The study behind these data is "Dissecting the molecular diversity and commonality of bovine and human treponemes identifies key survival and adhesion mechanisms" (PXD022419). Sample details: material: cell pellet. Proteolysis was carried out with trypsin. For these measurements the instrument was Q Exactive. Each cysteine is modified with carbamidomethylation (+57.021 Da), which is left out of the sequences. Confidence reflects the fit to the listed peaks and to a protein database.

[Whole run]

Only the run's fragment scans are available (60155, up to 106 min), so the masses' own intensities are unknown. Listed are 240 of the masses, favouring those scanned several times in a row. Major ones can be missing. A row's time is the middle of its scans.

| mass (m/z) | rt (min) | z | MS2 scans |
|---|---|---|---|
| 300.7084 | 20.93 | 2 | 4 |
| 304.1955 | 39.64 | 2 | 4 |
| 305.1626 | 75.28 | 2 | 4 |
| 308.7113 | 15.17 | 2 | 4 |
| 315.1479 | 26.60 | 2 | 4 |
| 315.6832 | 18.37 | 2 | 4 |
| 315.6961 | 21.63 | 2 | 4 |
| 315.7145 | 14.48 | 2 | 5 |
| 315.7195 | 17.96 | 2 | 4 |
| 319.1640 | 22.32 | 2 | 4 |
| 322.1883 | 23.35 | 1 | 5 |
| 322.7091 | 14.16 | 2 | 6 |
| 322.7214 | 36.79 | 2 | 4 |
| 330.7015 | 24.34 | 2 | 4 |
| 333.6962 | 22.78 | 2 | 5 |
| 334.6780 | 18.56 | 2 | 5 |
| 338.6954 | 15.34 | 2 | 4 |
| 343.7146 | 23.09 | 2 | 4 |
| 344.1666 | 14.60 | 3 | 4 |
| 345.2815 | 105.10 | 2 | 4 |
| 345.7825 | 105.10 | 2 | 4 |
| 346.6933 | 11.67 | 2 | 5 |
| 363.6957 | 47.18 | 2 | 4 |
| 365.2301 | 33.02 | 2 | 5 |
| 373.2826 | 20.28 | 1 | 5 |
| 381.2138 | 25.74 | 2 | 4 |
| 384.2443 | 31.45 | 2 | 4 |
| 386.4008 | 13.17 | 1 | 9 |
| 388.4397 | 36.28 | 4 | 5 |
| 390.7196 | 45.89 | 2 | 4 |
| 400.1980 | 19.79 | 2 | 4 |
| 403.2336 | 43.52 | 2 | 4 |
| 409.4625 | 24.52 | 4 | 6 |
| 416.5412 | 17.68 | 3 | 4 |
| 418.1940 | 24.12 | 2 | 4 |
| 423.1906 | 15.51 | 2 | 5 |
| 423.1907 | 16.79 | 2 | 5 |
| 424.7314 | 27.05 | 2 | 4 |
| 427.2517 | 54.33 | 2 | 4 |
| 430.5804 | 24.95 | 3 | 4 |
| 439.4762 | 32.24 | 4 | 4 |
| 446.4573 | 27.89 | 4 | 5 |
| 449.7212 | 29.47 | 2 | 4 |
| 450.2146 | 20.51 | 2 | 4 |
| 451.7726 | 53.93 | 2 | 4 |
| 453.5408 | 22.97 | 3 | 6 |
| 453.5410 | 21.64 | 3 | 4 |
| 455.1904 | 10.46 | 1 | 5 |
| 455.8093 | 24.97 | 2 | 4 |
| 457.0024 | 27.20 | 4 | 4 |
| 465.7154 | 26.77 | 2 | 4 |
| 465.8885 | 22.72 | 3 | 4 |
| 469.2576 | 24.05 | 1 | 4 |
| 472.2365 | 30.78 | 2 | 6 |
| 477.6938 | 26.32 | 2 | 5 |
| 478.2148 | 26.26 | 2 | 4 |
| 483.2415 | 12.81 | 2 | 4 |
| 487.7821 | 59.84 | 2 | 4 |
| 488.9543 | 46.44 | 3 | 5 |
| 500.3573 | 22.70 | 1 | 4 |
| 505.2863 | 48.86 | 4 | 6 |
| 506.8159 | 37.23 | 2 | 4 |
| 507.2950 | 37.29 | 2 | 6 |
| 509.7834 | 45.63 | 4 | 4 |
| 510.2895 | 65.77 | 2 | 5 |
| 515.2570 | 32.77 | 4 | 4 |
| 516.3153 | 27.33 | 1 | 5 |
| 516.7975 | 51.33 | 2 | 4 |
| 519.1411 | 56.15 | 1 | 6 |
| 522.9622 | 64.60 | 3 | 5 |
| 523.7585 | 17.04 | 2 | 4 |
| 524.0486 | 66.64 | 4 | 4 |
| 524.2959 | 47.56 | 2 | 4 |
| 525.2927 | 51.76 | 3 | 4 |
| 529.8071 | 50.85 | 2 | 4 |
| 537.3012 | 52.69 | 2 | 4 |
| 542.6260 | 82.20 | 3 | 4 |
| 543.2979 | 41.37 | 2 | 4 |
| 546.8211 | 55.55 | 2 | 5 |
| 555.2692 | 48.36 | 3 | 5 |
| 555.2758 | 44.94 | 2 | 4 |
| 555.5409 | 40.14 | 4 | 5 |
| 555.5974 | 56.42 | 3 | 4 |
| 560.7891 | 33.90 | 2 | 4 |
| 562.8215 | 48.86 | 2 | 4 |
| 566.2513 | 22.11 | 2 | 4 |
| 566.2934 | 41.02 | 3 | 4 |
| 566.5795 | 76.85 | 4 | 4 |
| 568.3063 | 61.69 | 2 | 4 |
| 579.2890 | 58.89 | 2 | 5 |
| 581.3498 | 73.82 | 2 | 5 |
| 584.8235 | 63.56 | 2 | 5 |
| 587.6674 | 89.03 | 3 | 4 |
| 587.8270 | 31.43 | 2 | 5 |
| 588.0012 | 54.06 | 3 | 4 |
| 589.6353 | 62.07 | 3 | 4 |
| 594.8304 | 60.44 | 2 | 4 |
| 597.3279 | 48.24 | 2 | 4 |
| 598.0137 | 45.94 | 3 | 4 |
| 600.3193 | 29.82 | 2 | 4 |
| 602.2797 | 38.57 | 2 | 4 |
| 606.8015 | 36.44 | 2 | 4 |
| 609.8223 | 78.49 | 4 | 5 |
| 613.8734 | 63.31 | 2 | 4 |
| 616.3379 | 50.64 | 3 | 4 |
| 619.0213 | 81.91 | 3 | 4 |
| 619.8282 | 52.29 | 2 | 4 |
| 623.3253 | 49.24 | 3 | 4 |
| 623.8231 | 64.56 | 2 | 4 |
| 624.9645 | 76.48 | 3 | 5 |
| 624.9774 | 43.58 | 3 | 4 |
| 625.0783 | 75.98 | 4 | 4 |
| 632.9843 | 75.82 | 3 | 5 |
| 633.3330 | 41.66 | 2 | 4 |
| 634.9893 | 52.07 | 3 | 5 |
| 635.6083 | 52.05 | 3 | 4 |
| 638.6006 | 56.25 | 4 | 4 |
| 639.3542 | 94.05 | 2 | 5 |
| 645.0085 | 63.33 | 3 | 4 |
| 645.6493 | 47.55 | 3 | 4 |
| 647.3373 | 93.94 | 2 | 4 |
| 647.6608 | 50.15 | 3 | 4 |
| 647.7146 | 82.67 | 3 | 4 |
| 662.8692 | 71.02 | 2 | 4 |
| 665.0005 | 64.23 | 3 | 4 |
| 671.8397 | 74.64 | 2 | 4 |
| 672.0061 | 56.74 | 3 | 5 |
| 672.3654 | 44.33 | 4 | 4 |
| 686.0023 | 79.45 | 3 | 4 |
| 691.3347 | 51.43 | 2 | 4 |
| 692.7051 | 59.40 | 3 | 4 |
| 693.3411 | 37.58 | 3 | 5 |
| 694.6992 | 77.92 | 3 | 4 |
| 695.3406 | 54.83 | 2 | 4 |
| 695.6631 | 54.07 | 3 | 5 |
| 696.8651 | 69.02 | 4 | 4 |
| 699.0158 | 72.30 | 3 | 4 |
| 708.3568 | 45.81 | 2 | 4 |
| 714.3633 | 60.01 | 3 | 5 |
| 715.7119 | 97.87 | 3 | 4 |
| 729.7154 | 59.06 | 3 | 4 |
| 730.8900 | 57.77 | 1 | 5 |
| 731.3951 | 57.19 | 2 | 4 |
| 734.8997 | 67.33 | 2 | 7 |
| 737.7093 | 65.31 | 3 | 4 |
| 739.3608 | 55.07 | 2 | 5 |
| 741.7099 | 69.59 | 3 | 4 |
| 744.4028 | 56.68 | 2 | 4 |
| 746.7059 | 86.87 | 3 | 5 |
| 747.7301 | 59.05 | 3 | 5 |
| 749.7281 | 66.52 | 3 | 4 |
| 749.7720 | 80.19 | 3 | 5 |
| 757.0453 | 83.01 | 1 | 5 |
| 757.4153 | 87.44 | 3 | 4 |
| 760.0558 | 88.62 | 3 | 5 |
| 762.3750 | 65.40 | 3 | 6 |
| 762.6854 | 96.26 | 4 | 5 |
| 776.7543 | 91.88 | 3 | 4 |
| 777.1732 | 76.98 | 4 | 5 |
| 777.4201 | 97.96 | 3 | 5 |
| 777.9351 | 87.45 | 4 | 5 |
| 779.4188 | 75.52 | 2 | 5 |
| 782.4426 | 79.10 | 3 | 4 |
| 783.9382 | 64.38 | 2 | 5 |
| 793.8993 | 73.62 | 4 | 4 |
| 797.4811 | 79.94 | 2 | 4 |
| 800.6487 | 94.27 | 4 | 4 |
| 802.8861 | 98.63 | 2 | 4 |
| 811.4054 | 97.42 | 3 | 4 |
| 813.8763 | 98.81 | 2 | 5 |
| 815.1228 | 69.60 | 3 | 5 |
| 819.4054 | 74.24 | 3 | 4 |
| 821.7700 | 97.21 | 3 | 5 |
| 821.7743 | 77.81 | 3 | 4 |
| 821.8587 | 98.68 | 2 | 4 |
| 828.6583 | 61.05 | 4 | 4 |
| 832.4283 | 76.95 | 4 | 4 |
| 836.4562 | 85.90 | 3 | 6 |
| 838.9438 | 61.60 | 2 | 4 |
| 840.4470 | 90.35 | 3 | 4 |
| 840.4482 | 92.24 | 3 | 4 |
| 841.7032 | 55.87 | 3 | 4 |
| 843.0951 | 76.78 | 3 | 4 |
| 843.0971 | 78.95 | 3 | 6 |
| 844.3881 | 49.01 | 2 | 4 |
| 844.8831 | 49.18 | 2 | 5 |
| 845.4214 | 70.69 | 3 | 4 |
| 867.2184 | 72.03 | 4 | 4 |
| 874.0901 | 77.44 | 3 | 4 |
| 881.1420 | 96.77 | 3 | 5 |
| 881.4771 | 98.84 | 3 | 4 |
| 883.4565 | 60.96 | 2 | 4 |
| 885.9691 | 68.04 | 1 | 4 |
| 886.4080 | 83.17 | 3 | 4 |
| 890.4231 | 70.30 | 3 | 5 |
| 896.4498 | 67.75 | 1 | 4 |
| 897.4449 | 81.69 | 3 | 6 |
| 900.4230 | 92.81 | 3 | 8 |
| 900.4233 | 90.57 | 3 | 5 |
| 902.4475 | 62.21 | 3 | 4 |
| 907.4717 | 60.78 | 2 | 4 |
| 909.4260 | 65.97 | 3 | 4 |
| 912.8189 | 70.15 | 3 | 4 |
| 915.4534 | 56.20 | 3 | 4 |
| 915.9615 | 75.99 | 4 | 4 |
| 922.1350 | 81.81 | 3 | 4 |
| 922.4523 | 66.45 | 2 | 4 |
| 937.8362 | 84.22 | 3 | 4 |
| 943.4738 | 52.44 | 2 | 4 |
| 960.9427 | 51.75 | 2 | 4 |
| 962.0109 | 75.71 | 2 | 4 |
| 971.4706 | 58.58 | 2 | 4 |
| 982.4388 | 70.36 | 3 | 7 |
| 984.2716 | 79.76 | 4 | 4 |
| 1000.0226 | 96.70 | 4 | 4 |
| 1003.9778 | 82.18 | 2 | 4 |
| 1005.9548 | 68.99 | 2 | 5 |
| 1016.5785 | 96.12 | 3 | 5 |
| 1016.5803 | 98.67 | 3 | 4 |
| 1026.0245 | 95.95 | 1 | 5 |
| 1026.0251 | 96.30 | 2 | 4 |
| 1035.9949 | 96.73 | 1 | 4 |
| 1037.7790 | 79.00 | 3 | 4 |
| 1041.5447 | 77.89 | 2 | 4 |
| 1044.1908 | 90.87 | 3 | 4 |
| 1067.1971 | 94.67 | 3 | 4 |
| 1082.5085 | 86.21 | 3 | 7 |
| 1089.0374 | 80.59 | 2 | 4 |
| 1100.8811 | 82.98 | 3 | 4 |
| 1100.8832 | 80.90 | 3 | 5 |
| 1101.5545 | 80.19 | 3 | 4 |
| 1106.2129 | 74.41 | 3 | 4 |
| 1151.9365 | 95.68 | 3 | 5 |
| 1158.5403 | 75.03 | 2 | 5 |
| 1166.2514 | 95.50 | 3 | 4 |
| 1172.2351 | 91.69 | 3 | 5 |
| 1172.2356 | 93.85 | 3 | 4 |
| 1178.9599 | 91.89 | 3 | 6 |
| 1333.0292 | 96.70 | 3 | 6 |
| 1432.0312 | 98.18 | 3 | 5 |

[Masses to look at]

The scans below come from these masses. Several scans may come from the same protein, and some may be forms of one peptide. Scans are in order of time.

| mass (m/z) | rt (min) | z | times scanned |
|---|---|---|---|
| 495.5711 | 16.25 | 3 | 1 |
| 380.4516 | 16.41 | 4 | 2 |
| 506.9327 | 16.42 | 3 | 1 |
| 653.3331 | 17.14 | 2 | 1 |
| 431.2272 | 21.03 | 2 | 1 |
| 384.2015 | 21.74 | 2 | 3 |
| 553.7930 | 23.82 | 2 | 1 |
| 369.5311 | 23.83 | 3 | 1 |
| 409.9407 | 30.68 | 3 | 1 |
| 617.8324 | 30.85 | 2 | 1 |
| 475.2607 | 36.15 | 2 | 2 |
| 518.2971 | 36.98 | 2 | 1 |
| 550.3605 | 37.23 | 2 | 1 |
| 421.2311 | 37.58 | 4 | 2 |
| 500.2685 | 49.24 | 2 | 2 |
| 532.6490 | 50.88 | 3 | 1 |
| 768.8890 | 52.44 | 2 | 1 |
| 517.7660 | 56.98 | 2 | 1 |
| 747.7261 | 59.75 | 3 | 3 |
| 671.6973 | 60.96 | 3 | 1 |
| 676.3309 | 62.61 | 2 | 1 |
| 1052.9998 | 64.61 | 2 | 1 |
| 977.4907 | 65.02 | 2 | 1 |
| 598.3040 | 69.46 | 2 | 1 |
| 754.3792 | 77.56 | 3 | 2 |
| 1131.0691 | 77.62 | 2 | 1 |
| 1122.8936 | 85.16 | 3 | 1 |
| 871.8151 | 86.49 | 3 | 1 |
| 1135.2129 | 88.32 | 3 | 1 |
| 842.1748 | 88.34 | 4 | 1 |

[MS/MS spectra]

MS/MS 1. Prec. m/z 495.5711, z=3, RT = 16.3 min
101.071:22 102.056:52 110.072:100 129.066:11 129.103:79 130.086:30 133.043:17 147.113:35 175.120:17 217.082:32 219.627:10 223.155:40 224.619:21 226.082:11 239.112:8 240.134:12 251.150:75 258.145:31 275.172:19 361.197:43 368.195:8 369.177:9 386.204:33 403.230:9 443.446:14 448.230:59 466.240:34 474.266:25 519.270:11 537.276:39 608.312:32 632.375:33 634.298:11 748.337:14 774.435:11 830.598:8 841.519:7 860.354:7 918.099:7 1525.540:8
Fragment assignments: 110.072 Imm-H | 129.103 y1-H2O | 251.150 b2 | 448.230 b4-H2O | 102.056 Imm-E | 361.197 b3-H2O | 223.155 a2 | 537.276 b5 | 147.113 y1 | 466.240 b4 | 386.204 y3-NH3 | 608.312 b6 | 258.145 y2-NH3 | 130.086 y1-NH3 | 474.266 y4 | 101.071 Imm-Q | 224.619 b4-H2O++ | 275.172 y2 | 133.043 Imm-C(cam) | 748.337 y6 | 634.298 y5 | 519.270 b5-H2O | 369.177 b7++ | 403.230 y3 | 860.354 y7-NH3
Assignment: HLQSAAENCAQQK - 99%
Source protein: Uncharacterized protein (TPHV1_180056, A0A0B7GXP3, Treponema phagedenis)

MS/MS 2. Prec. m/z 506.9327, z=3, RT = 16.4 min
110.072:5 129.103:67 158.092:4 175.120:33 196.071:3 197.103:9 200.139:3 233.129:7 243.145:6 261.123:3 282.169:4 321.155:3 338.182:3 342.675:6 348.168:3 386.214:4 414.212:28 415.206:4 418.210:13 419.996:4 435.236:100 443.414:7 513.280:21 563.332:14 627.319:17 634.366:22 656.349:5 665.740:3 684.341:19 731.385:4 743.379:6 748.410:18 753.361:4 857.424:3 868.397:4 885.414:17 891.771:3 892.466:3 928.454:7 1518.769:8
Fragment assignments: 435.236 y3 | 175.120 y1 | 414.212 b4 | 634.366 y5 | 513.280 b5 | 684.341 b7 | 748.410 y6 | 885.414 b9 | 627.319 b6 | 563.332 y4 | 418.210 y3-NH3 | 197.103 b2-NH3 | 233.129 PY-CO internal | 342.675 b7++ | 656.349 a7 | 731.385 y13++ | 158.092 y1-NH3 | 868.397 b9-NH3 | 386.214 a4 | 753.361 b8-H2O | 282.169 y4++ | 261.123 PY internal | 338.182 y2 | 892.466 y8 | 857.424 a9 | 321.155 y2-NH3 | 200.139 AK internal
Assignment: GRAEVNGSNAKPYR - 99%
Source protein: Large ribosomal subunit protein uL4 (rplD, A0A0B7H216, Treponema phagedenis)

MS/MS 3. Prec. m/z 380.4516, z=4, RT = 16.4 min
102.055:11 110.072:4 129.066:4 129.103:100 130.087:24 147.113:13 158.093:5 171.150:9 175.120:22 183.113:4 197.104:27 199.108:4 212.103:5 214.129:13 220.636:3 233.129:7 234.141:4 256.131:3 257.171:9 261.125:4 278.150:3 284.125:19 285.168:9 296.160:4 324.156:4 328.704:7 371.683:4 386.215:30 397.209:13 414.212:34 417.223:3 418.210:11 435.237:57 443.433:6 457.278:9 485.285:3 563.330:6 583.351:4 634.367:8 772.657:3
The same neutral mass as scan 2, in a different charge state and at about the same time. Recurring here: scan 2's b4, y1, y3, y4 and y5.
Fragment assignments: 435.237 y3 | 414.212 b4 | 386.215 a4 | 197.104 b2-NH3 | 175.120 y1 | 214.129 b2 | 418.210 y3-NH3 | 102.055 Imm-E | 285.168 b3 | 257.171 a3 | 634.367 y5 | 563.330 y4 | 158.093 y1-NH3 | 417.223 y3-H2O
Assignment: GRAEVNGSNAKPYR - 99%
Source protein: Large ribosomal subunit protein uL4 (rplD, A0A0B7H216, Treponema phagedenis)

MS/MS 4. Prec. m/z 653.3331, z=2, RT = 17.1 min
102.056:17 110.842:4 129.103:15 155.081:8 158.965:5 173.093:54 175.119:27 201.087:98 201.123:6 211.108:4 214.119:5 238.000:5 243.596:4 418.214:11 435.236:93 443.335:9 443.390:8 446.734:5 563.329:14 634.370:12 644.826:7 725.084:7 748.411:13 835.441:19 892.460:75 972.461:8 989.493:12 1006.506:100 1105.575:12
Compared with scan 2, this peptide measures about 213.12 Da lighter. The peaks in common include scan 2's y1, y3, y4, y5, y6 and y8. Shifted by that mass: scan 2's b4 to 201.087 (b2 here).
Fragment assignments: 1006.506 y9 | 201.087 b2 | 435.236 y3 | 892.460 y8 | 173.093 a2 | 175.119 y1 | 835.441 y7 | 102.056 Imm-E | 563.329 y4 | 748.411 y6 | 1105.575 y10 | 634.370 y5 | 418.214 y3-NH3 | 446.734 y8++ | 214.119 VN internal
Assignment: AEVNGSNAKPYR - 99%
Source protein: Large ribosomal subunit protein uL4 (rplD, A0A0B7H216, Treponema phagedenis)

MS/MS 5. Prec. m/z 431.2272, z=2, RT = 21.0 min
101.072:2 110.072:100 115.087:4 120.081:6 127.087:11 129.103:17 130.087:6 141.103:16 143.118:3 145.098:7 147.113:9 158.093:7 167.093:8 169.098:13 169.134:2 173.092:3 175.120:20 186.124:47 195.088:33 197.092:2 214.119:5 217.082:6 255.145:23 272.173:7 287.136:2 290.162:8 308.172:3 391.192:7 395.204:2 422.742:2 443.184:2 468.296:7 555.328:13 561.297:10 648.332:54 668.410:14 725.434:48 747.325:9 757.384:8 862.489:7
Fragment assignments: 648.332 y6 | 186.124 a2 | 175.120 y1 | 561.297 y5 | 158.093 y1-NH3 | 391.192 y3 | 214.119 b2 | 197.092 b2-NH3 | 287.136 y2-NH3
Assignment: NVSGLSER - 99%
Source protein: Uncharacterized protein (TPHV1_180056, A0A0B7GXP3, Treponema phagedenis)
Likely co-fragmented peptide: HGISPVPR [z=2] - 195.088 b2 | 272.173 y2 | 308.172 b3 | 395.204 b4 | 468.296 y4 | 555.328 y5 | 668.410 y6 | 725.434 y7

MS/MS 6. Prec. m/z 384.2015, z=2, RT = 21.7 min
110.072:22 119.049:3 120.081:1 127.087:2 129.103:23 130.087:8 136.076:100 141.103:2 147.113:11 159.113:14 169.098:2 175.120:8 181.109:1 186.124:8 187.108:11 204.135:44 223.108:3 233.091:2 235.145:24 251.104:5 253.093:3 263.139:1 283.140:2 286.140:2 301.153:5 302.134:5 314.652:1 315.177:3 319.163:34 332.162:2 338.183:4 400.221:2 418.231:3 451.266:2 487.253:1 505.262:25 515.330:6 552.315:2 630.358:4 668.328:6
Fragment assignments: 136.076 Imm-Y | 204.135 y2 | 319.163 y3 | 505.262 y5 | 235.145 a2 | 129.103 y1-H2O | 147.113 y1 | 187.108 y2-NH3 | 130.087 y1-NH3 | 186.124 y2-H2O | 668.328 y6 | 301.153 y3-H2O | 251.104 YS internal | 302.134 y3-NH3 | 223.108 YS-CO internal | 418.231 y4 | 233.091 YS-H2O internal | 332.162 b3-H2O | 400.221 y4-H2O | 487.253 y5-H2O | 263.139 b2
Assignment: VYSVDGK - 99%
Source protein: Large ribosomal subunit protein uL4 (rplD, A0A0B7H216, Treponema phagedenis)

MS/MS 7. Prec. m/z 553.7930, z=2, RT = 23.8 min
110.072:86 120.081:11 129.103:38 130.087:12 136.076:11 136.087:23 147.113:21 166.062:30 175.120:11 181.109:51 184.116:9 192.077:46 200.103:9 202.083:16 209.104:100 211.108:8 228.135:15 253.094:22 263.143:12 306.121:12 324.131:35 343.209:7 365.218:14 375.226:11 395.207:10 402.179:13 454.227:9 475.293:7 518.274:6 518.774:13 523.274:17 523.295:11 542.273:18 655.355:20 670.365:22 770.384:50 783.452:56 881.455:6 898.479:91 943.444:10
Fragment assignments: 209.104 b2 | 898.479 y7 | 110.072 Imm-H | 783.452 y6 | 181.109 a2 | 129.103 y1-H2O | 324.131 b3 | 670.365 y5 | 253.094 HD internal | 147.113 y1 | 306.121 b3-H2O | 130.087 y1-NH3 | 136.076 Imm-Y | 523.295 y4 | 120.081 Imm-F | 943.444 b8-NH3 | 343.209 y3-NH3 | 881.455 y7-NH3 | 518.274 y8++
Assignment: AHDLFYGRK - 99%
Source protein: Large ribosomal subunit protein uL4 (rplD, A0A0B7H216, Treponema phagedenis)

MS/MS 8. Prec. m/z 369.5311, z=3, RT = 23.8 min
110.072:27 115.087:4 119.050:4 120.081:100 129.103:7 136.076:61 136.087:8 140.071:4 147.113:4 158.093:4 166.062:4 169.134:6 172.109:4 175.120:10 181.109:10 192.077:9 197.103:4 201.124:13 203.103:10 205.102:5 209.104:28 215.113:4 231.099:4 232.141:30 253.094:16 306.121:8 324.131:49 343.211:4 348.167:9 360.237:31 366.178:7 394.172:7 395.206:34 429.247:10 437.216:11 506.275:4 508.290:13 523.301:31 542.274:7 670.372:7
Same neutral mass as scan 7, in a different charge state and at about the same time. Shared peaks include that scan's b2, b3, y1, y4 and y5.
Fragment assignments: 120.081 Imm-F | 136.076 Imm-Y | 324.131 b3 | 360.237 y3 | 523.301 y4 | 209.104 b2 | 110.072 Imm-H | 253.094 HD internal | 437.216 b4 | 181.109 a2 | 306.121 b3-H2O | 129.103 y1-H2O | 366.178 HDL internal | 670.372 y5 | 172.109 y3-NH3++ | 343.211 y3-NH3 | 506.275 y4-NH3 | 147.113 y1
Assignment: AHDLFYGRK - 99%
Source protein: Large ribosomal subunit protein uL4 (rplD, A0A0B7H216, Treponema phagedenis)

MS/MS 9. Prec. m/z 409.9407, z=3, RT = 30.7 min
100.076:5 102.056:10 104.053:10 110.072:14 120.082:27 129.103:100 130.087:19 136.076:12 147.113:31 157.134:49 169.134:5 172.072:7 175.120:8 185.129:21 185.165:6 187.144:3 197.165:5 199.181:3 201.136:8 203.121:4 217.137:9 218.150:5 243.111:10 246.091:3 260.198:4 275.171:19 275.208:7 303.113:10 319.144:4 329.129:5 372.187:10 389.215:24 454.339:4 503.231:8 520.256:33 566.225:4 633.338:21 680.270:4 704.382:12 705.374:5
Fragment assignments: 129.103 y1-H2O | 147.113 y1 | 130.087 y1-NH3 | 102.056 Imm-E | 275.208 y2 | 454.339 b4
Assignment: KVLILESAVKK - 90%
Source protein: Large ribosomal subunit protein uL4 (rplD, A0A0B7H216, Treponema phagedenis)
Likely co-fragmented peptide: LAIMNGAK [z=2] - 185.129 b2 | 218.150 y2 | 275.171 y3 | 389.215 y4 | 520.256 y5 | 633.338 y6

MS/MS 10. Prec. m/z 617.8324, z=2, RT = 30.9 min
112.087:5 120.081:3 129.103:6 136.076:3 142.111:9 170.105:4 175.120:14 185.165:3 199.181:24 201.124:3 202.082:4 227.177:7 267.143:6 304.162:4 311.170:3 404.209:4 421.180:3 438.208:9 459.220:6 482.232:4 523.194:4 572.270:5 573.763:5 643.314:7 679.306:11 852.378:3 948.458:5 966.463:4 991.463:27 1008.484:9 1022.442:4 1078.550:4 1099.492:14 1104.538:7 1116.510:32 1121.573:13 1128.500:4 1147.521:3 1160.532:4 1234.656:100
Fragment assignments: 1234.656 precursor | 991.463 y8-NH3 | 199.181 a2 | 175.120 y1 | 1121.573 y9 | 1008.484 y8 | 1104.538 y9-NH3 | 227.177 b2 | 643.314 y5-NH3 | 112.087 Imm-R-NH3 | 404.209 y6++ | 304.162 y2 | 120.081 Imm-F
Assignment: ILSNFAERER - 99%
Source protein: Large ribosomal subunit protein uL4 (rplD, A0A0B7H216, Treponema phagedenis)

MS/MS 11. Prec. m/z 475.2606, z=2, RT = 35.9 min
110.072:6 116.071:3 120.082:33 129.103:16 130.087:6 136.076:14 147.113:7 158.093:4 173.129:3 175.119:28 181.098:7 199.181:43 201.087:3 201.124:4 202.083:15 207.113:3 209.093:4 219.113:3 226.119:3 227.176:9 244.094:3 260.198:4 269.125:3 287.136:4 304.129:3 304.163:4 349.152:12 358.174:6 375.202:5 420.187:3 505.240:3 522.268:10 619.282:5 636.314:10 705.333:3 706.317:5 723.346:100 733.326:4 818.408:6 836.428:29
Compared with scan 10, this peptide measures about 285.14 Da lighter. The peaks in common include scan 10's b2, y1 and y2. Shifted by that mass: that scan's y8 to 723.346 (y6 here), y9 to 836.428 (y7 here).
Fragment assignments: 723.346 y6 | 199.181 a2 | 120.082 Imm-F | 836.428 y7 | 175.119 y1 | 202.083 SN internal | 349.152 SNF internal | 636.314 y5 | 522.268 y4 | 227.176 b2 | 358.174 y3-NH3 | 706.317 y6-NH3 | 619.282 y5-NH3 | 375.202 y3 | 158.093 y1-NH3 | 287.136 y2-NH3 | 201.124 LS internal | 304.163 y2 | 705.333 y6-H2O | 201.087 AE internal | 420.187 SNFA internal | 219.113 FA internal | 173.129 LS-CO internal | 505.240 y4-NH3
Assignment: ILSNFAER - 99%
Source protein: Large ribosomal subunit protein uL4 (rplD, A0A0B7H216, Treponema phagedenis)

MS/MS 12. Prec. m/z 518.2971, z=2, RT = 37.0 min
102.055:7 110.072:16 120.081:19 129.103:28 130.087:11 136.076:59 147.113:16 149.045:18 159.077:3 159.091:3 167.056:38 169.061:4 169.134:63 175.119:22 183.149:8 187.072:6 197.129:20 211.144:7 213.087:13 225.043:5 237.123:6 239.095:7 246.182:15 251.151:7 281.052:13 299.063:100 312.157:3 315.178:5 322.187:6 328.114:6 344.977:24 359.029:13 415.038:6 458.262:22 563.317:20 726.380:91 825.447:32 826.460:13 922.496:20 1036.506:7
Fragment assignments: 726.380 y6 | 136.076 Imm-Y | 825.447 y7 | 175.119 y1 | 922.496 y8 | 563.317 y5 | 183.149 a2 | 211.144 b2
Assignment: IPVYSSTIR - 99%
Source protein: DegT/DnrJ/EryC1/StrS aminotransferase family protein (TPHV1_10277, A0A0B7GPW2, Treponema phagedenis)

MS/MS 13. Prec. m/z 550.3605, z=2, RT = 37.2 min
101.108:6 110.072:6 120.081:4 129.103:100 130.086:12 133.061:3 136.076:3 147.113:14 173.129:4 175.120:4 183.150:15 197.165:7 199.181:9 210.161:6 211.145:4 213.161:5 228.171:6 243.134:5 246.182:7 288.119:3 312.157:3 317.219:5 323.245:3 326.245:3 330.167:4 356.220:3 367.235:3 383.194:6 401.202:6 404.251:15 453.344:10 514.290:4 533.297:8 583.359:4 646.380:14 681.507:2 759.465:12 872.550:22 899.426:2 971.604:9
Fragment assignments: 129.103 y1-H2O | 872.550 y8 | 404.251 y4 | 646.380 y6 | 147.113 y1 | 759.465 y7 | 130.086 y1-NH3 | 971.604 y9 | 533.297 y5 | 246.182 y2 | 210.161 b2-H2O | 228.171 b2 | 401.202 LESA internal | 101.108 a1 | 317.219 y3 | 211.145 b2-NH3 | 330.167 LES internal | 323.245 b3-H2O | 288.119 ESA internal | 326.245 VLI internal | 356.220 ILE internal | 312.157 LES-H2O internal
Assignment: KVLILESAVK - 95%
Source protein: Large ribosomal subunit protein uL4 (rplD, A0A0B7H216, Treponema phagedenis)

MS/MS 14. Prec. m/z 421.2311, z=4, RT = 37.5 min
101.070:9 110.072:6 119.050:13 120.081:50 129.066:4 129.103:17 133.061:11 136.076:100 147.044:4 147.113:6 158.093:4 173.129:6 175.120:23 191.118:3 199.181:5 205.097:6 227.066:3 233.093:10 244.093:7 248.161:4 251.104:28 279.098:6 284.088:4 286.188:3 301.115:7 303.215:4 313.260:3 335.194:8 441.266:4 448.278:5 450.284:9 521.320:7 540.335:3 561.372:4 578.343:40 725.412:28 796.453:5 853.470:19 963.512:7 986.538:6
Fragment assignments: 175.120 y1 | 173.129 a2 | 110.072 Imm-H | 303.215 y2 | 158.093 y1-NH3 | 286.188 y2-NH3
Assignment: TVLILHDDDPM(+15.99)LKR - 60%; alternatively something else - 40%
Source protein: Large ribosomal subunit protein uL4 (rplD, A0A0B7H216, Treponema phagedenis), if the peptide is right
Likely co-fragmented peptide: YDQGAFGAFKR [z=3] - 279.098 b2 | 450.284 y3 | 521.320 y4 | 578.343 y5 | 725.412 y6 | 853.470 y8

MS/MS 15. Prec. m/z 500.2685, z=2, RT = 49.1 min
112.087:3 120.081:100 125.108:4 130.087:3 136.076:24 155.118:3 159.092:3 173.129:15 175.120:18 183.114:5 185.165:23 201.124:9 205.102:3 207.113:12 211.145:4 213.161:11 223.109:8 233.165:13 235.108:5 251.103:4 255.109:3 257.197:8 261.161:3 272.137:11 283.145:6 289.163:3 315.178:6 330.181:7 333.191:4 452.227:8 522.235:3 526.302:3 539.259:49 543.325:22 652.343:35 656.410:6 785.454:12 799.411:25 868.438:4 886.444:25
Fragment assignments: 120.081 Imm-F | 539.259 y4 | 652.343 y5 | 886.444 y7 | 799.411 y6 | 136.076 Imm-Y | 175.120 y1 | 173.129 a2 | 233.165 FL-CO internal | 207.113 SF-CO internal | 272.137 y2-NH3 | 201.124 b2 | 223.109 SY-CO internal | 452.227 y3 | 330.181 b3-H2O | 235.108 SF internal | 183.114 b2-H2O | 868.438 y7-H2O | 251.103 SY internal | 112.087 Imm-R-NH3 | 522.235 y4-NH3 | 289.163 y2 | 261.161 FL internal
Assignment: LSFLSYNR - 99%
Source protein: Large ribosomal subunit protein uL4 (rplD, A0A0B7H216, Treponema phagedenis)
Likely co-fragmented peptide: LVELPLTGR [z=2] - 213.161 b2 | 333.191 y3 | 543.325 y5 | 656.410 y6 | 785.454 y7

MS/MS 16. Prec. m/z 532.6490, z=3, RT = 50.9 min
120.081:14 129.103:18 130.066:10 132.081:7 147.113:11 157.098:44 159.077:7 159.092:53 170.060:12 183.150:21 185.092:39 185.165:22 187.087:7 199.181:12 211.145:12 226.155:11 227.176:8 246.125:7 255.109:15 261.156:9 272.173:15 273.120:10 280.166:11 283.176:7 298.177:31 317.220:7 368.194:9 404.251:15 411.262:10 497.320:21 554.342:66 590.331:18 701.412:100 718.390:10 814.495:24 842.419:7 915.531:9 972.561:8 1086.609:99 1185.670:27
Fragment assignments: 701.412 y6 | 1086.609 y11 | 554.342 y5 | 157.098 a2 | 185.092 b2 | 298.177 b3 | 1185.670 y12 | 814.495 y7 | 497.320 y4 | 183.150 PI-CO internal | 272.173 y2 | 120.081 Imm-F | 211.145 PI internal | 199.181 IL-CO internal | 280.166 b3-H2O | 226.155 PK internal | 273.120 GGGT internal | 411.262 b4 | 972.561 y9 | 227.176 IL internal | 283.176 GPK internal
Assignment: SPILVGGGTIFGPKPR - 99%
Source protein: Large ribosomal subunit protein uL4 (rplD, A0A0B7H216, Treponema phagedenis)
Likely co-fragmented peptide: ASWQWSGLK [z=2] - 147.113 y1 | 159.077 b2 | 317.220 y3 | 404.251 y4 | 590.331 y5 | 718.390 y6

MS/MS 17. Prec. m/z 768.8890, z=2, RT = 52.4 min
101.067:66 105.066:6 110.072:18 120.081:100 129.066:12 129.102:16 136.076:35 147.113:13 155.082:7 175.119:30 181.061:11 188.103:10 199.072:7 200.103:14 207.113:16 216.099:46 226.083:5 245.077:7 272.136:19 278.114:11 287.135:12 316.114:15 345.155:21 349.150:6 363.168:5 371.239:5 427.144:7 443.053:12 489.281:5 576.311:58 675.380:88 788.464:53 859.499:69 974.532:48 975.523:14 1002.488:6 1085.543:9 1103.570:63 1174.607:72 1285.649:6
Fragment assignments: 120.081 Imm-F | 675.380 y6 | 1174.607 y11 | 859.499 y8 | 1103.570 y10 | 576.311 y5 | 788.464 y7 | 974.532 y9 | 216.099 SQ internal | 175.119 y1 | 345.155 b3-H2O | 272.136 y2-NH3 | 207.113 a2 | 316.114 AED internal | 200.103 QA internal | 287.135 SQA internal | 188.103 SQ-CO internal | 245.077 ED internal | 1285.649 y12-NH3 | 363.168 b3 | 489.281 y4
Assignment: FSQAEDAIVSSLNR - 99%
Source protein: Uncharacterized protein (TPHV1_180056, A0A0B7GXP3, Treponema phagedenis)

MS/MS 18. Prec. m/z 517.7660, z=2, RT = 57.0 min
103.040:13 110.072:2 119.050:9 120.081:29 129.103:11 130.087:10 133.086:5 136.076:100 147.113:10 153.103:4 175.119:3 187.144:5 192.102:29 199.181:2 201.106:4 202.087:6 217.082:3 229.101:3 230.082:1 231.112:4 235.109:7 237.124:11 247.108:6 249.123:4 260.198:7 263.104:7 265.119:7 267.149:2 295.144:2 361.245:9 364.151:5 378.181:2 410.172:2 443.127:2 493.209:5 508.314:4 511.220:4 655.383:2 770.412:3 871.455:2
Fragment assignments: 136.076 Imm-Y | 120.081 Imm-F | 129.103 y1-H2O | 237.124 a2 | 147.113 y1 | 130.087 y1-NH3 | 361.245 y3 | 263.104 DF internal | 260.198 y2 | 235.109 DF-CO internal | 265.119 b2 | 247.108 b2-H2O | 364.151 TDF internal | 231.112 FT-H2O internal | 511.220 TDFF internal | 249.123 FT internal | 508.314 y4 | 770.412 y6 | 217.082 TD internal | 655.383 y5 | 871.455 y7 | 267.149 FF-CO internal | 295.144 FF internal | 410.172 DFF internal
Assignment: YTDFFTLK - 99%
Source protein: Uncharacterized protein (TPHV1_180056, A0A0B7GXP3, Treponema phagedenis)

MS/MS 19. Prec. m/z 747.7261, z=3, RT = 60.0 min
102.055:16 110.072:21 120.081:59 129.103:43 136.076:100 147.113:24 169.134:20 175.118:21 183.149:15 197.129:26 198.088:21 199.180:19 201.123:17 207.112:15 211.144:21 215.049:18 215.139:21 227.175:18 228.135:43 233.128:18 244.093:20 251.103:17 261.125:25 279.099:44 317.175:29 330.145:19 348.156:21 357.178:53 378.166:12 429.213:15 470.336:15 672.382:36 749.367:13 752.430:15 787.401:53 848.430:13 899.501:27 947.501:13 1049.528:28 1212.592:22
Fragment assignments: 136.076 Imm-Y | 357.178 b3 | 787.401 y7 | 228.135 b2 | 129.103 y1-H2O | 672.382 y6 | 1049.528 y9 | 147.113 y1 | 1212.592 y10 | 348.156 PYS internal | 330.145 PYS-H2O internal | 102.055 Imm-E | 378.166 YVN(+0.98) internal
Assignment: INEIPYSVLYYVN(+0.98)GRPSQK - 90%
Source protein: Uncharacterized protein (TPHV1_180056, A0A0B7GXP3, Treponema phagedenis)

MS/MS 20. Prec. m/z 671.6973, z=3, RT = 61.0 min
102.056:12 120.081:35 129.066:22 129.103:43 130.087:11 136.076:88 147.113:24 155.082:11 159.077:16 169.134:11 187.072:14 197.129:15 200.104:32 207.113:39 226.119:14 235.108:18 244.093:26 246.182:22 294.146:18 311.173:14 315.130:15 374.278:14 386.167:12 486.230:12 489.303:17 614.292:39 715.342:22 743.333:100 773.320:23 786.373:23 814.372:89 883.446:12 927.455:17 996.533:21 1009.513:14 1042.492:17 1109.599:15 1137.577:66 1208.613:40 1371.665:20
Fragment assignments: 136.076 Imm-Y | 129.103 y1-H2O | 120.081 Imm-F | 147.113 y1 | 246.182 y2 | 996.533 y9 | 294.146 b3-NH3 | 489.303 y4 | 1109.599 y10 | 311.173 b3 | 883.446 y8 | 130.087 y1-NH3
Assignment: NPVYSFPVLLSSGYKDVK - 90%
Source protein: DegT/DnrJ/EryC1/StrS aminotransferase family protein (TPHV1_10277, A0A0B7GPW2, Treponema phagedenis)
Likely co-fragmented peptide: DDRVQEALDAGAAYAGADEYIDKVK [z=4] - 374.278 y3 | 486.230 b4 | 614.292 b5 | 743.333 b6 | 814.372 b7 | 927.455 b8 | 1137.577 y10 | 1208.613 y11

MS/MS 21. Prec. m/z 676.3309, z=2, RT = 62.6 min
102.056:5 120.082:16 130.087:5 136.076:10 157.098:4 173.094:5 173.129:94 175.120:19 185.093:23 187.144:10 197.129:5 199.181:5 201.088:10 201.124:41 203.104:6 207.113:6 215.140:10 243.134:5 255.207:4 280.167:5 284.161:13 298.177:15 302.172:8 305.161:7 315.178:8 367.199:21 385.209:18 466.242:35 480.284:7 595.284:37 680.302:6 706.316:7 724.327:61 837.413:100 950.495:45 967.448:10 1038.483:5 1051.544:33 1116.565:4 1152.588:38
Fragment assignments: 367.199 b4-H2O | 175.120 y1 | 385.209 b4 | 201.088 b2 | 967.448 y8 | 680.302 y5 | 102.056 Imm-E | 1038.483 y9 | 173.094 a2
Assignment: AELASSLGMMWR - 90%
Source protein: Uncharacterized protein (TPHV1_180056, A0A0B7GXP3, Treponema phagedenis)
Likely co-fragmented peptide: SLTTLLEEGSFR [z=2] - 201.124 b2 | 302.172 b3 | 466.242 y4 | 595.284 y5 | 724.327 y6 | 837.413 y7 | 950.495 y8 | 1051.544 y9 | 1152.588 y10

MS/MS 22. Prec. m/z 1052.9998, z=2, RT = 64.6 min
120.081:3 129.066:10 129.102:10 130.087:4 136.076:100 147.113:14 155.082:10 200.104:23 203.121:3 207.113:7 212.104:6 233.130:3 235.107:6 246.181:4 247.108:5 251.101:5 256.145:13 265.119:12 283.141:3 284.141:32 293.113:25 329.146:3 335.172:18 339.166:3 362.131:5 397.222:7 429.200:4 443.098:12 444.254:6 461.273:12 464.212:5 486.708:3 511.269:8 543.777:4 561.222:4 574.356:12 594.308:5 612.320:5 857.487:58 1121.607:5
Fragment assignments: 136.076 Imm-Y | 857.487 y7 | 284.141 PW internal | 293.113 YE internal | 200.104 b3 | 147.113 y1 | 256.145 PW-CO internal | 574.356 y5 | 461.273 y4 | 265.119 TY internal | 129.066 b2 | 129.102 y1-H2O | 511.269 PWIN internal | 397.222 PWI internal | 207.113 AY-CO internal | 235.107 AY internal | 247.108 TY-H2O internal | 1121.607 y9 | 246.181 y2 | 130.087 y1-NH3
Assignment: AGAYEVDYDTYPWINTVK - 90%
Source protein: Uncharacterized protein (TPHV1_180056, A0A0B7GXP3, Treponema phagedenis)

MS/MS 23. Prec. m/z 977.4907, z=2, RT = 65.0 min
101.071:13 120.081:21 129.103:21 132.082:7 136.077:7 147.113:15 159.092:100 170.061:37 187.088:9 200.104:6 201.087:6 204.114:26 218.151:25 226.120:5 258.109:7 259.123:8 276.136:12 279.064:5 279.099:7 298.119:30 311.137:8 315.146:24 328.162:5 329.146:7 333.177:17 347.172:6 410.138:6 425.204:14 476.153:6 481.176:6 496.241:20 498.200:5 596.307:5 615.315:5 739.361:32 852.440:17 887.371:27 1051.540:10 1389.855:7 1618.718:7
Fragment assignments: 159.092 Imm-W | 739.361 y7 | 298.119 b2-NH3 | 218.151 y2 | 315.146 b2 | 120.081 Imm-F | 129.103 y1-H2O | 496.241 y4 | 852.440 y8 | 333.177 y3 | 147.113 y1 | 101.071 Imm-Q | 276.136 FQ internal | 1051.540 y10 | 311.137 QEA-H2O internal | 258.109 QE internal | 279.099 YD internal | 136.077 Imm-Y | 329.146 QEA internal | 201.087 EA internal | 200.104 QA internal | 347.172 FQA internal | 498.200 b4-NH3 | 328.162 QAQ internal
Assignment: WQEALFQAQLGSVYDAK - 99%
Source protein: Uncharacterized protein (TPHV1_180056, A0A0B7GXP3, Treponema phagedenis)

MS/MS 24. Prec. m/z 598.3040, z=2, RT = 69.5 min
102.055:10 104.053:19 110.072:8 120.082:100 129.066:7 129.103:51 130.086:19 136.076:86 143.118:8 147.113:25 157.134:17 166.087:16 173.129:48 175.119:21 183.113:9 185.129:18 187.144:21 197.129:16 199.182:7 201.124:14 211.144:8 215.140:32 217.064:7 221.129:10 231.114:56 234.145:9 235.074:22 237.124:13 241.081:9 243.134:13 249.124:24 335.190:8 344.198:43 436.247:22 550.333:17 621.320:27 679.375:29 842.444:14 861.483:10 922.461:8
Fragment assignments: 136.076 Imm-Y | 679.375 y5 | 175.119 y1 | 550.333 y4 | 842.444 y6 | 102.055 Imm-E | 241.081 b2
Assignment: (-17.03)-QELYELYVR - 99%
Source protein: DegT/DnrJ/EryC1/StrS aminotransferase family protein (TPHV1_10277, A0A0B7GPW2, Treponema phagedenis)

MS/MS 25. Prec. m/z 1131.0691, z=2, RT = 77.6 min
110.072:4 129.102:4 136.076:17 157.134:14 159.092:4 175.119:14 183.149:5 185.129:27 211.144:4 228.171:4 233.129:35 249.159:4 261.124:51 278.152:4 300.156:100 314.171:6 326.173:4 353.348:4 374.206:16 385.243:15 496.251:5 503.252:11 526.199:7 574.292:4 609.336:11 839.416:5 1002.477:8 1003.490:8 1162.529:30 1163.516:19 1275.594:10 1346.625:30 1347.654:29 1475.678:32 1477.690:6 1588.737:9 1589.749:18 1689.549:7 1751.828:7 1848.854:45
Fragment assignments: 300.156 b3 | 261.124 PY internal | 1848.854 y15 | 233.129 PY-CO internal | 1475.678 y12 | 1346.625 y11 | 1162.529 y9 | 185.129 b2 | 136.076 Imm-Y | 374.206 LPY internal | 175.119 y1 | 157.134 a2 | 609.336 y5 | 503.252 PYIE internal | 1275.594 y10 | 1588.737 y13 | 1002.477 y8 | 1751.828 y14 | 314.171 IEA internal | 839.416 y7 | 496.251 y4 | 183.149 LP-CO internal | 211.144 LP internal | 326.173 DLP internal
Assignment: LADLPYIEALCYTELGYTR - 99%
Source protein: Uncharacterized protein (TPHV1_180056, A0A0B7GXP3, Treponema phagedenis)

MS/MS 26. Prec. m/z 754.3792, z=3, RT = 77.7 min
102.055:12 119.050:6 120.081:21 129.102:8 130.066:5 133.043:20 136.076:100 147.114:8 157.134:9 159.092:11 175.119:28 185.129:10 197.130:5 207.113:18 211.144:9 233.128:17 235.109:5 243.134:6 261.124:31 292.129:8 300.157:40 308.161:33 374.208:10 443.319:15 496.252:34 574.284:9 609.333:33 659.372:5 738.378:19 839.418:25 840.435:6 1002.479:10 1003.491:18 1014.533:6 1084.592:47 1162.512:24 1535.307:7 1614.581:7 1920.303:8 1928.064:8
Same neutral mass as scan 25, in a different charge state and at about the same time. The peaks in common include scan 25's b2, b3, y1, y4, y5, y7, y8 and y9.
Fragment assignments: 136.076 Imm-Y | 300.157 b3 | 496.252 y4 | 609.333 y5 | 261.124 PY internal | 175.119 y1 | 839.418 y7 | 1162.512 y9 | 133.043 Imm-C(cam) | 738.378 y6 | 233.128 PY-CO internal | 102.055 Imm-E | 374.208 LPY internal | 1002.479 y8 | 185.129 b2 | 157.134 a2 | 211.144 LP internal | 574.284 PYIEA internal | 243.134 IE internal
Assignment: LADLPYIEALCYTELGYTR - 99%
Source protein: Uncharacterized protein (TPHV1_180056, A0A0B7GXP3, Treponema phagedenis)

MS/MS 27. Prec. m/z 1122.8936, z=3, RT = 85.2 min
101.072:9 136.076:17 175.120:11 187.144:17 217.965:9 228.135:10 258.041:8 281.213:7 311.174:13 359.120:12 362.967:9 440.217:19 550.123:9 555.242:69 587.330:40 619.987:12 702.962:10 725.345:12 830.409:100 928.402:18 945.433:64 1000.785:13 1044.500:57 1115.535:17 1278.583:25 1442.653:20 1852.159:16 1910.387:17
Fragment assignments: 830.409 y7 | 555.242 PVNED internal | 945.433 y8 | 1044.500 y9 | 587.330 y5 | 1278.583 y11 | 440.217 IYY internal | 928.402 y8-NH3 | 187.144 a2 | 1115.535 y10 | 136.076 Imm-Y | 311.174 b3-H2O | 725.345 b7-H2O | 359.120 NED internal | 175.120 y1 | 228.135 IN internal
Assignment: TINLDDAVFGLPVNEDVIYYAVN(+0.98)NELANNR - 60%; alternatively something else - 40%
Source protein: Large ribosomal subunit protein uL4 (rplD, A0A0B7H216, Treponema phagedenis), if the peptide is right

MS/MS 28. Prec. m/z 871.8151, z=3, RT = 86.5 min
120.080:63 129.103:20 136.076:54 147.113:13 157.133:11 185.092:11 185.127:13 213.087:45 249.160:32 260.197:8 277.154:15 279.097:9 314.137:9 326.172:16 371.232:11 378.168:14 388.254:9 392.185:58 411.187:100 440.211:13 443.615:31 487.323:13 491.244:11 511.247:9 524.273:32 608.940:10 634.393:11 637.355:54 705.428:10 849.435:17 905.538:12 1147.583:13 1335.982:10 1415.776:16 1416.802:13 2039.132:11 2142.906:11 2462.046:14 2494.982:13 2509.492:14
Fragment assignments: 411.187 PPTD internal | 120.080 Imm-F | 392.185 b3 | 136.076 Imm-Y | 637.355 PPTDIL internal | 524.273 PPTDI internal | 249.160 a2 | 129.103 y1-H2O | 326.172 LPD internal | 1415.776 y13 | 277.154 b2 | 378.168 YDV internal | 440.211 PDIN internal | 487.323 y4 | 147.113 y1 | 905.538 y8 | 634.393 y5 | 371.232 y3-NH3 | 491.244 b4 | 705.428 y6 | 388.254 y3 | 511.247 PDINA internal | 314.137 PTD internal | 260.197 y2
Assignment: LYDVAPPTDILPDINASLAFVQLK - 90%
Source protein: DegT/DnrJ/EryC1/StrS aminotransferase family protein (TPHV1_10277, A0A0B7GPW2, Treponema phagedenis)

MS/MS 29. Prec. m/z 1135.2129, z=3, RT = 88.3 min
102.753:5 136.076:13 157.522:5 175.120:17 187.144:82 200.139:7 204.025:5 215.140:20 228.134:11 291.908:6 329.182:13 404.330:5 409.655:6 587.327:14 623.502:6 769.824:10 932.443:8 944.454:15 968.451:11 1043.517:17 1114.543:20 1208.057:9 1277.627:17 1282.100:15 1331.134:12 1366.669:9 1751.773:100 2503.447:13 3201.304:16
Fragment assignments: 1751.773 b16 | 187.144 a2 | 1114.543 y10 | 215.140 b2 | 175.120 y1 | 1043.517 y9 | 1277.627 y11 | 944.454 y8 | 587.327 y5 | 329.182 b3 | 136.076 Imm-Y | 1331.134 y23++ | 228.134 IN internal | 1366.669 y24++ | 1208.057 y21++ | 200.139 IN-CO internal
Assignment: TINLDDAVFGLPVNEDVIYYAVNNELANNR + a calcium ion in place of two protons (+37.947 Da) (site open) - 40%; alternatively something else - 60%
Source protein: Large ribosomal subunit protein uL4 (rplD, A0A0B7H216, Treponema phagedenis), if the peptide is right

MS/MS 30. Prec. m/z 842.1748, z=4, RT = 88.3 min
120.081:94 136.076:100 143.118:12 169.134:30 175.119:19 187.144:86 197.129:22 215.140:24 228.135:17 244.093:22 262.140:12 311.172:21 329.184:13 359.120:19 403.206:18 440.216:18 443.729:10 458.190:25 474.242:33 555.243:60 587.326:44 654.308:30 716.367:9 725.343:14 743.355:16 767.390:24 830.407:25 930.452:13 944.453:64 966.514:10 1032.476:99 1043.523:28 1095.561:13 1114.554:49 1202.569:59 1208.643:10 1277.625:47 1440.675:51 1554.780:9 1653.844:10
Fragment assignments: 136.076 Imm-Y | 120.081 Imm-F | 187.144 a2 | 944.453 y8 | 555.243 PVNED internal | 1440.675 y12 | 1114.554 y10 | 1277.625 y11 | 587.326 y5 | 474.242 y4 | 654.308 b6-H2O | 1043.523 y9 | 458.190 NLDD internal | 830.407 y7 | 215.140 b2 | 244.093 NE internal | 197.129 b2-H2O | 311.172 b3-H2O | 175.119 y1 | 359.120 NED internal | 403.206 y3 | 440.216 IYY internal | 228.135 IN internal | 743.355 b7 | 725.343 b7-H2O | 329.184 b3 | 716.367 y6
Assignment: TINLDDAVFGLPVNEDVIYYAVNNELANNR - 90%
Source protein: Large ribosomal subunit protein uL4 (rplD, A0A0B7H216, Treponema phagedenis)
Likely co-fragmented peptide: LGFREGDAADVAILELVDYTLDK [z=3] - 262.140 y2 | 966.514 y8 | 1032.476 b10 | 1095.561 y9 | 1208.643 y10

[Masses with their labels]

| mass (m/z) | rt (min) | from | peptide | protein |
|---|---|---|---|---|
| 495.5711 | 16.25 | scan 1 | HLQSAAENCAQQK | Uncharacterized protein (A0A0B7GXP3) |
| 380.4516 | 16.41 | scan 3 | GRAEVNGSNAKPYR | rplD |
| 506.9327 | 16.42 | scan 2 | GRAEVNGSNAKPYR | rplD |
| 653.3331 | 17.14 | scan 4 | AEVNGSNAKPYR | rplD |
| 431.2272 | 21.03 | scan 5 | NVSGLSER | Uncharacterized protein (A0A0B7GXP3) |
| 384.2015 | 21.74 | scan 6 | VYSVDGK | rplD |
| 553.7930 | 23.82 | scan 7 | AHDLFYGRK | rplD |
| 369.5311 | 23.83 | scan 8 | AHDLFYGRK | rplD |
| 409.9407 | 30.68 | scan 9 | KVLILESAVKK | rplD |
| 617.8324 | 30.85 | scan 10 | ILSNFAERER | rplD |
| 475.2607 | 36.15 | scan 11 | ILSNFAER | rplD |
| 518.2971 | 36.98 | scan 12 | IPVYSSTIR | DegT/DnrJ/EryC1/StrS aminotransferase family protein (A0A0B7GPW2) |
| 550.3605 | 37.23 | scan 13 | KVLILESAVK | rplD |
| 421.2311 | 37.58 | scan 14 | TVLILHDDDPM(+15.99)LKR (uncertain) | rplD, if the peptide is right |
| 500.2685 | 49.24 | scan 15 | LSFLSYNR | rplD |
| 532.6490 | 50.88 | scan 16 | SPILVGGGTIFGPKPR | rplD |
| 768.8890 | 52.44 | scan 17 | FSQAEDAIVSSLNR | Uncharacterized protein (A0A0B7GXP3) |
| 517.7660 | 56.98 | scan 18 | YTDFFTLK | Uncharacterized protein (A0A0B7GXP3) |
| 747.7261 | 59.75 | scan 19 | INEIPYSVLYYVN(+0.98)GRPSQK | Uncharacterized protein (A0A0B7GXP3) |
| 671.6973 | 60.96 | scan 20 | NPVYSFPVLLSSGYKDVK | DegT/DnrJ/EryC1/StrS aminotransferase family protein (A0A0B7GPW2) |
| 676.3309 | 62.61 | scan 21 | AELASSLGMMWR | Uncharacterized protein (A0A0B7GXP3) |
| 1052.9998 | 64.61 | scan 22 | AGAYEVDYDTYPWINTVK | Uncharacterized protein (A0A0B7GXP3) |
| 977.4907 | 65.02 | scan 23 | WQEALFQAQLGSVYDAK | Uncharacterized protein (A0A0B7GXP3) |
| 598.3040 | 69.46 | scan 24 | (-17.03)-QELYELYVR | DegT/DnrJ/EryC1/StrS aminotransferase family protein (A0A0B7GPW2) |
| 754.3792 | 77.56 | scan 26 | LADLPYIEALCYTELGYTR | Uncharacterized protein (A0A0B7GXP3) |
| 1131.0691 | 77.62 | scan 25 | LADLPYIEALCYTELGYTR | Uncharacterized protein (A0A0B7GXP3) |
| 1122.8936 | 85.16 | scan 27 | TINLDDAVFGLPVNEDVIYYAVN(+0.98)NELANNR (uncertain) | rplD, if the peptide is right |
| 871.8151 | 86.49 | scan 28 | LYDVAPPTDILPDINASLAFVQLK | DegT/DnrJ/EryC1/StrS aminotransferase family protein (A0A0B7GPW2) |
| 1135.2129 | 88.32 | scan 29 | TINLDDAVFGLPVNEDVIYYAVNNELANNR plus a calcium ion in place of two protons (+37.947 Da), site not determined (only a guess) | rplD, if the peptide is right |
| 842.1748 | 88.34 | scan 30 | TINLDDAVFGLPVNEDVIYYAVNNELANNR | rplD |

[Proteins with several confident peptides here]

- Scans 1, 5, 17, 18, 19, 21, 22, 23, 25 and 26: 9 peptides of Uncharacterized protein (TPHV1_180056, A0A0B7GXP3, Treponema phagedenis). These scans cover residues 37-85, 92-103, 155-168, 376-393, 427-434, 437-444 and 481-499 of its 678 residues.
- Scans 2, 3, 4, 6, 7, 8, 9, 10, 11, 13, 15, 16 and 30: 11 peptides of Large ribosomal subunit protein uL4 (rplD, A0A0B7H216, Treponema phagedenis). These scans cover residues 5-11, 15-44, 52-65, 79-94, 141-150, 172-179 and 182-200 of its 211 residues. Scans 14, 27 and 29 may belong here too.
- Scans 12, 20, 24 and 28: 4 peptides of DegT/DnrJ/EryC1/StrS aminotransferase family protein (TPHV1_10277, A0A0B7GPW2, Treponema phagedenis). These scans cover residues 3-11, 201-224, 234-242 and 260-277 of its 340 residues.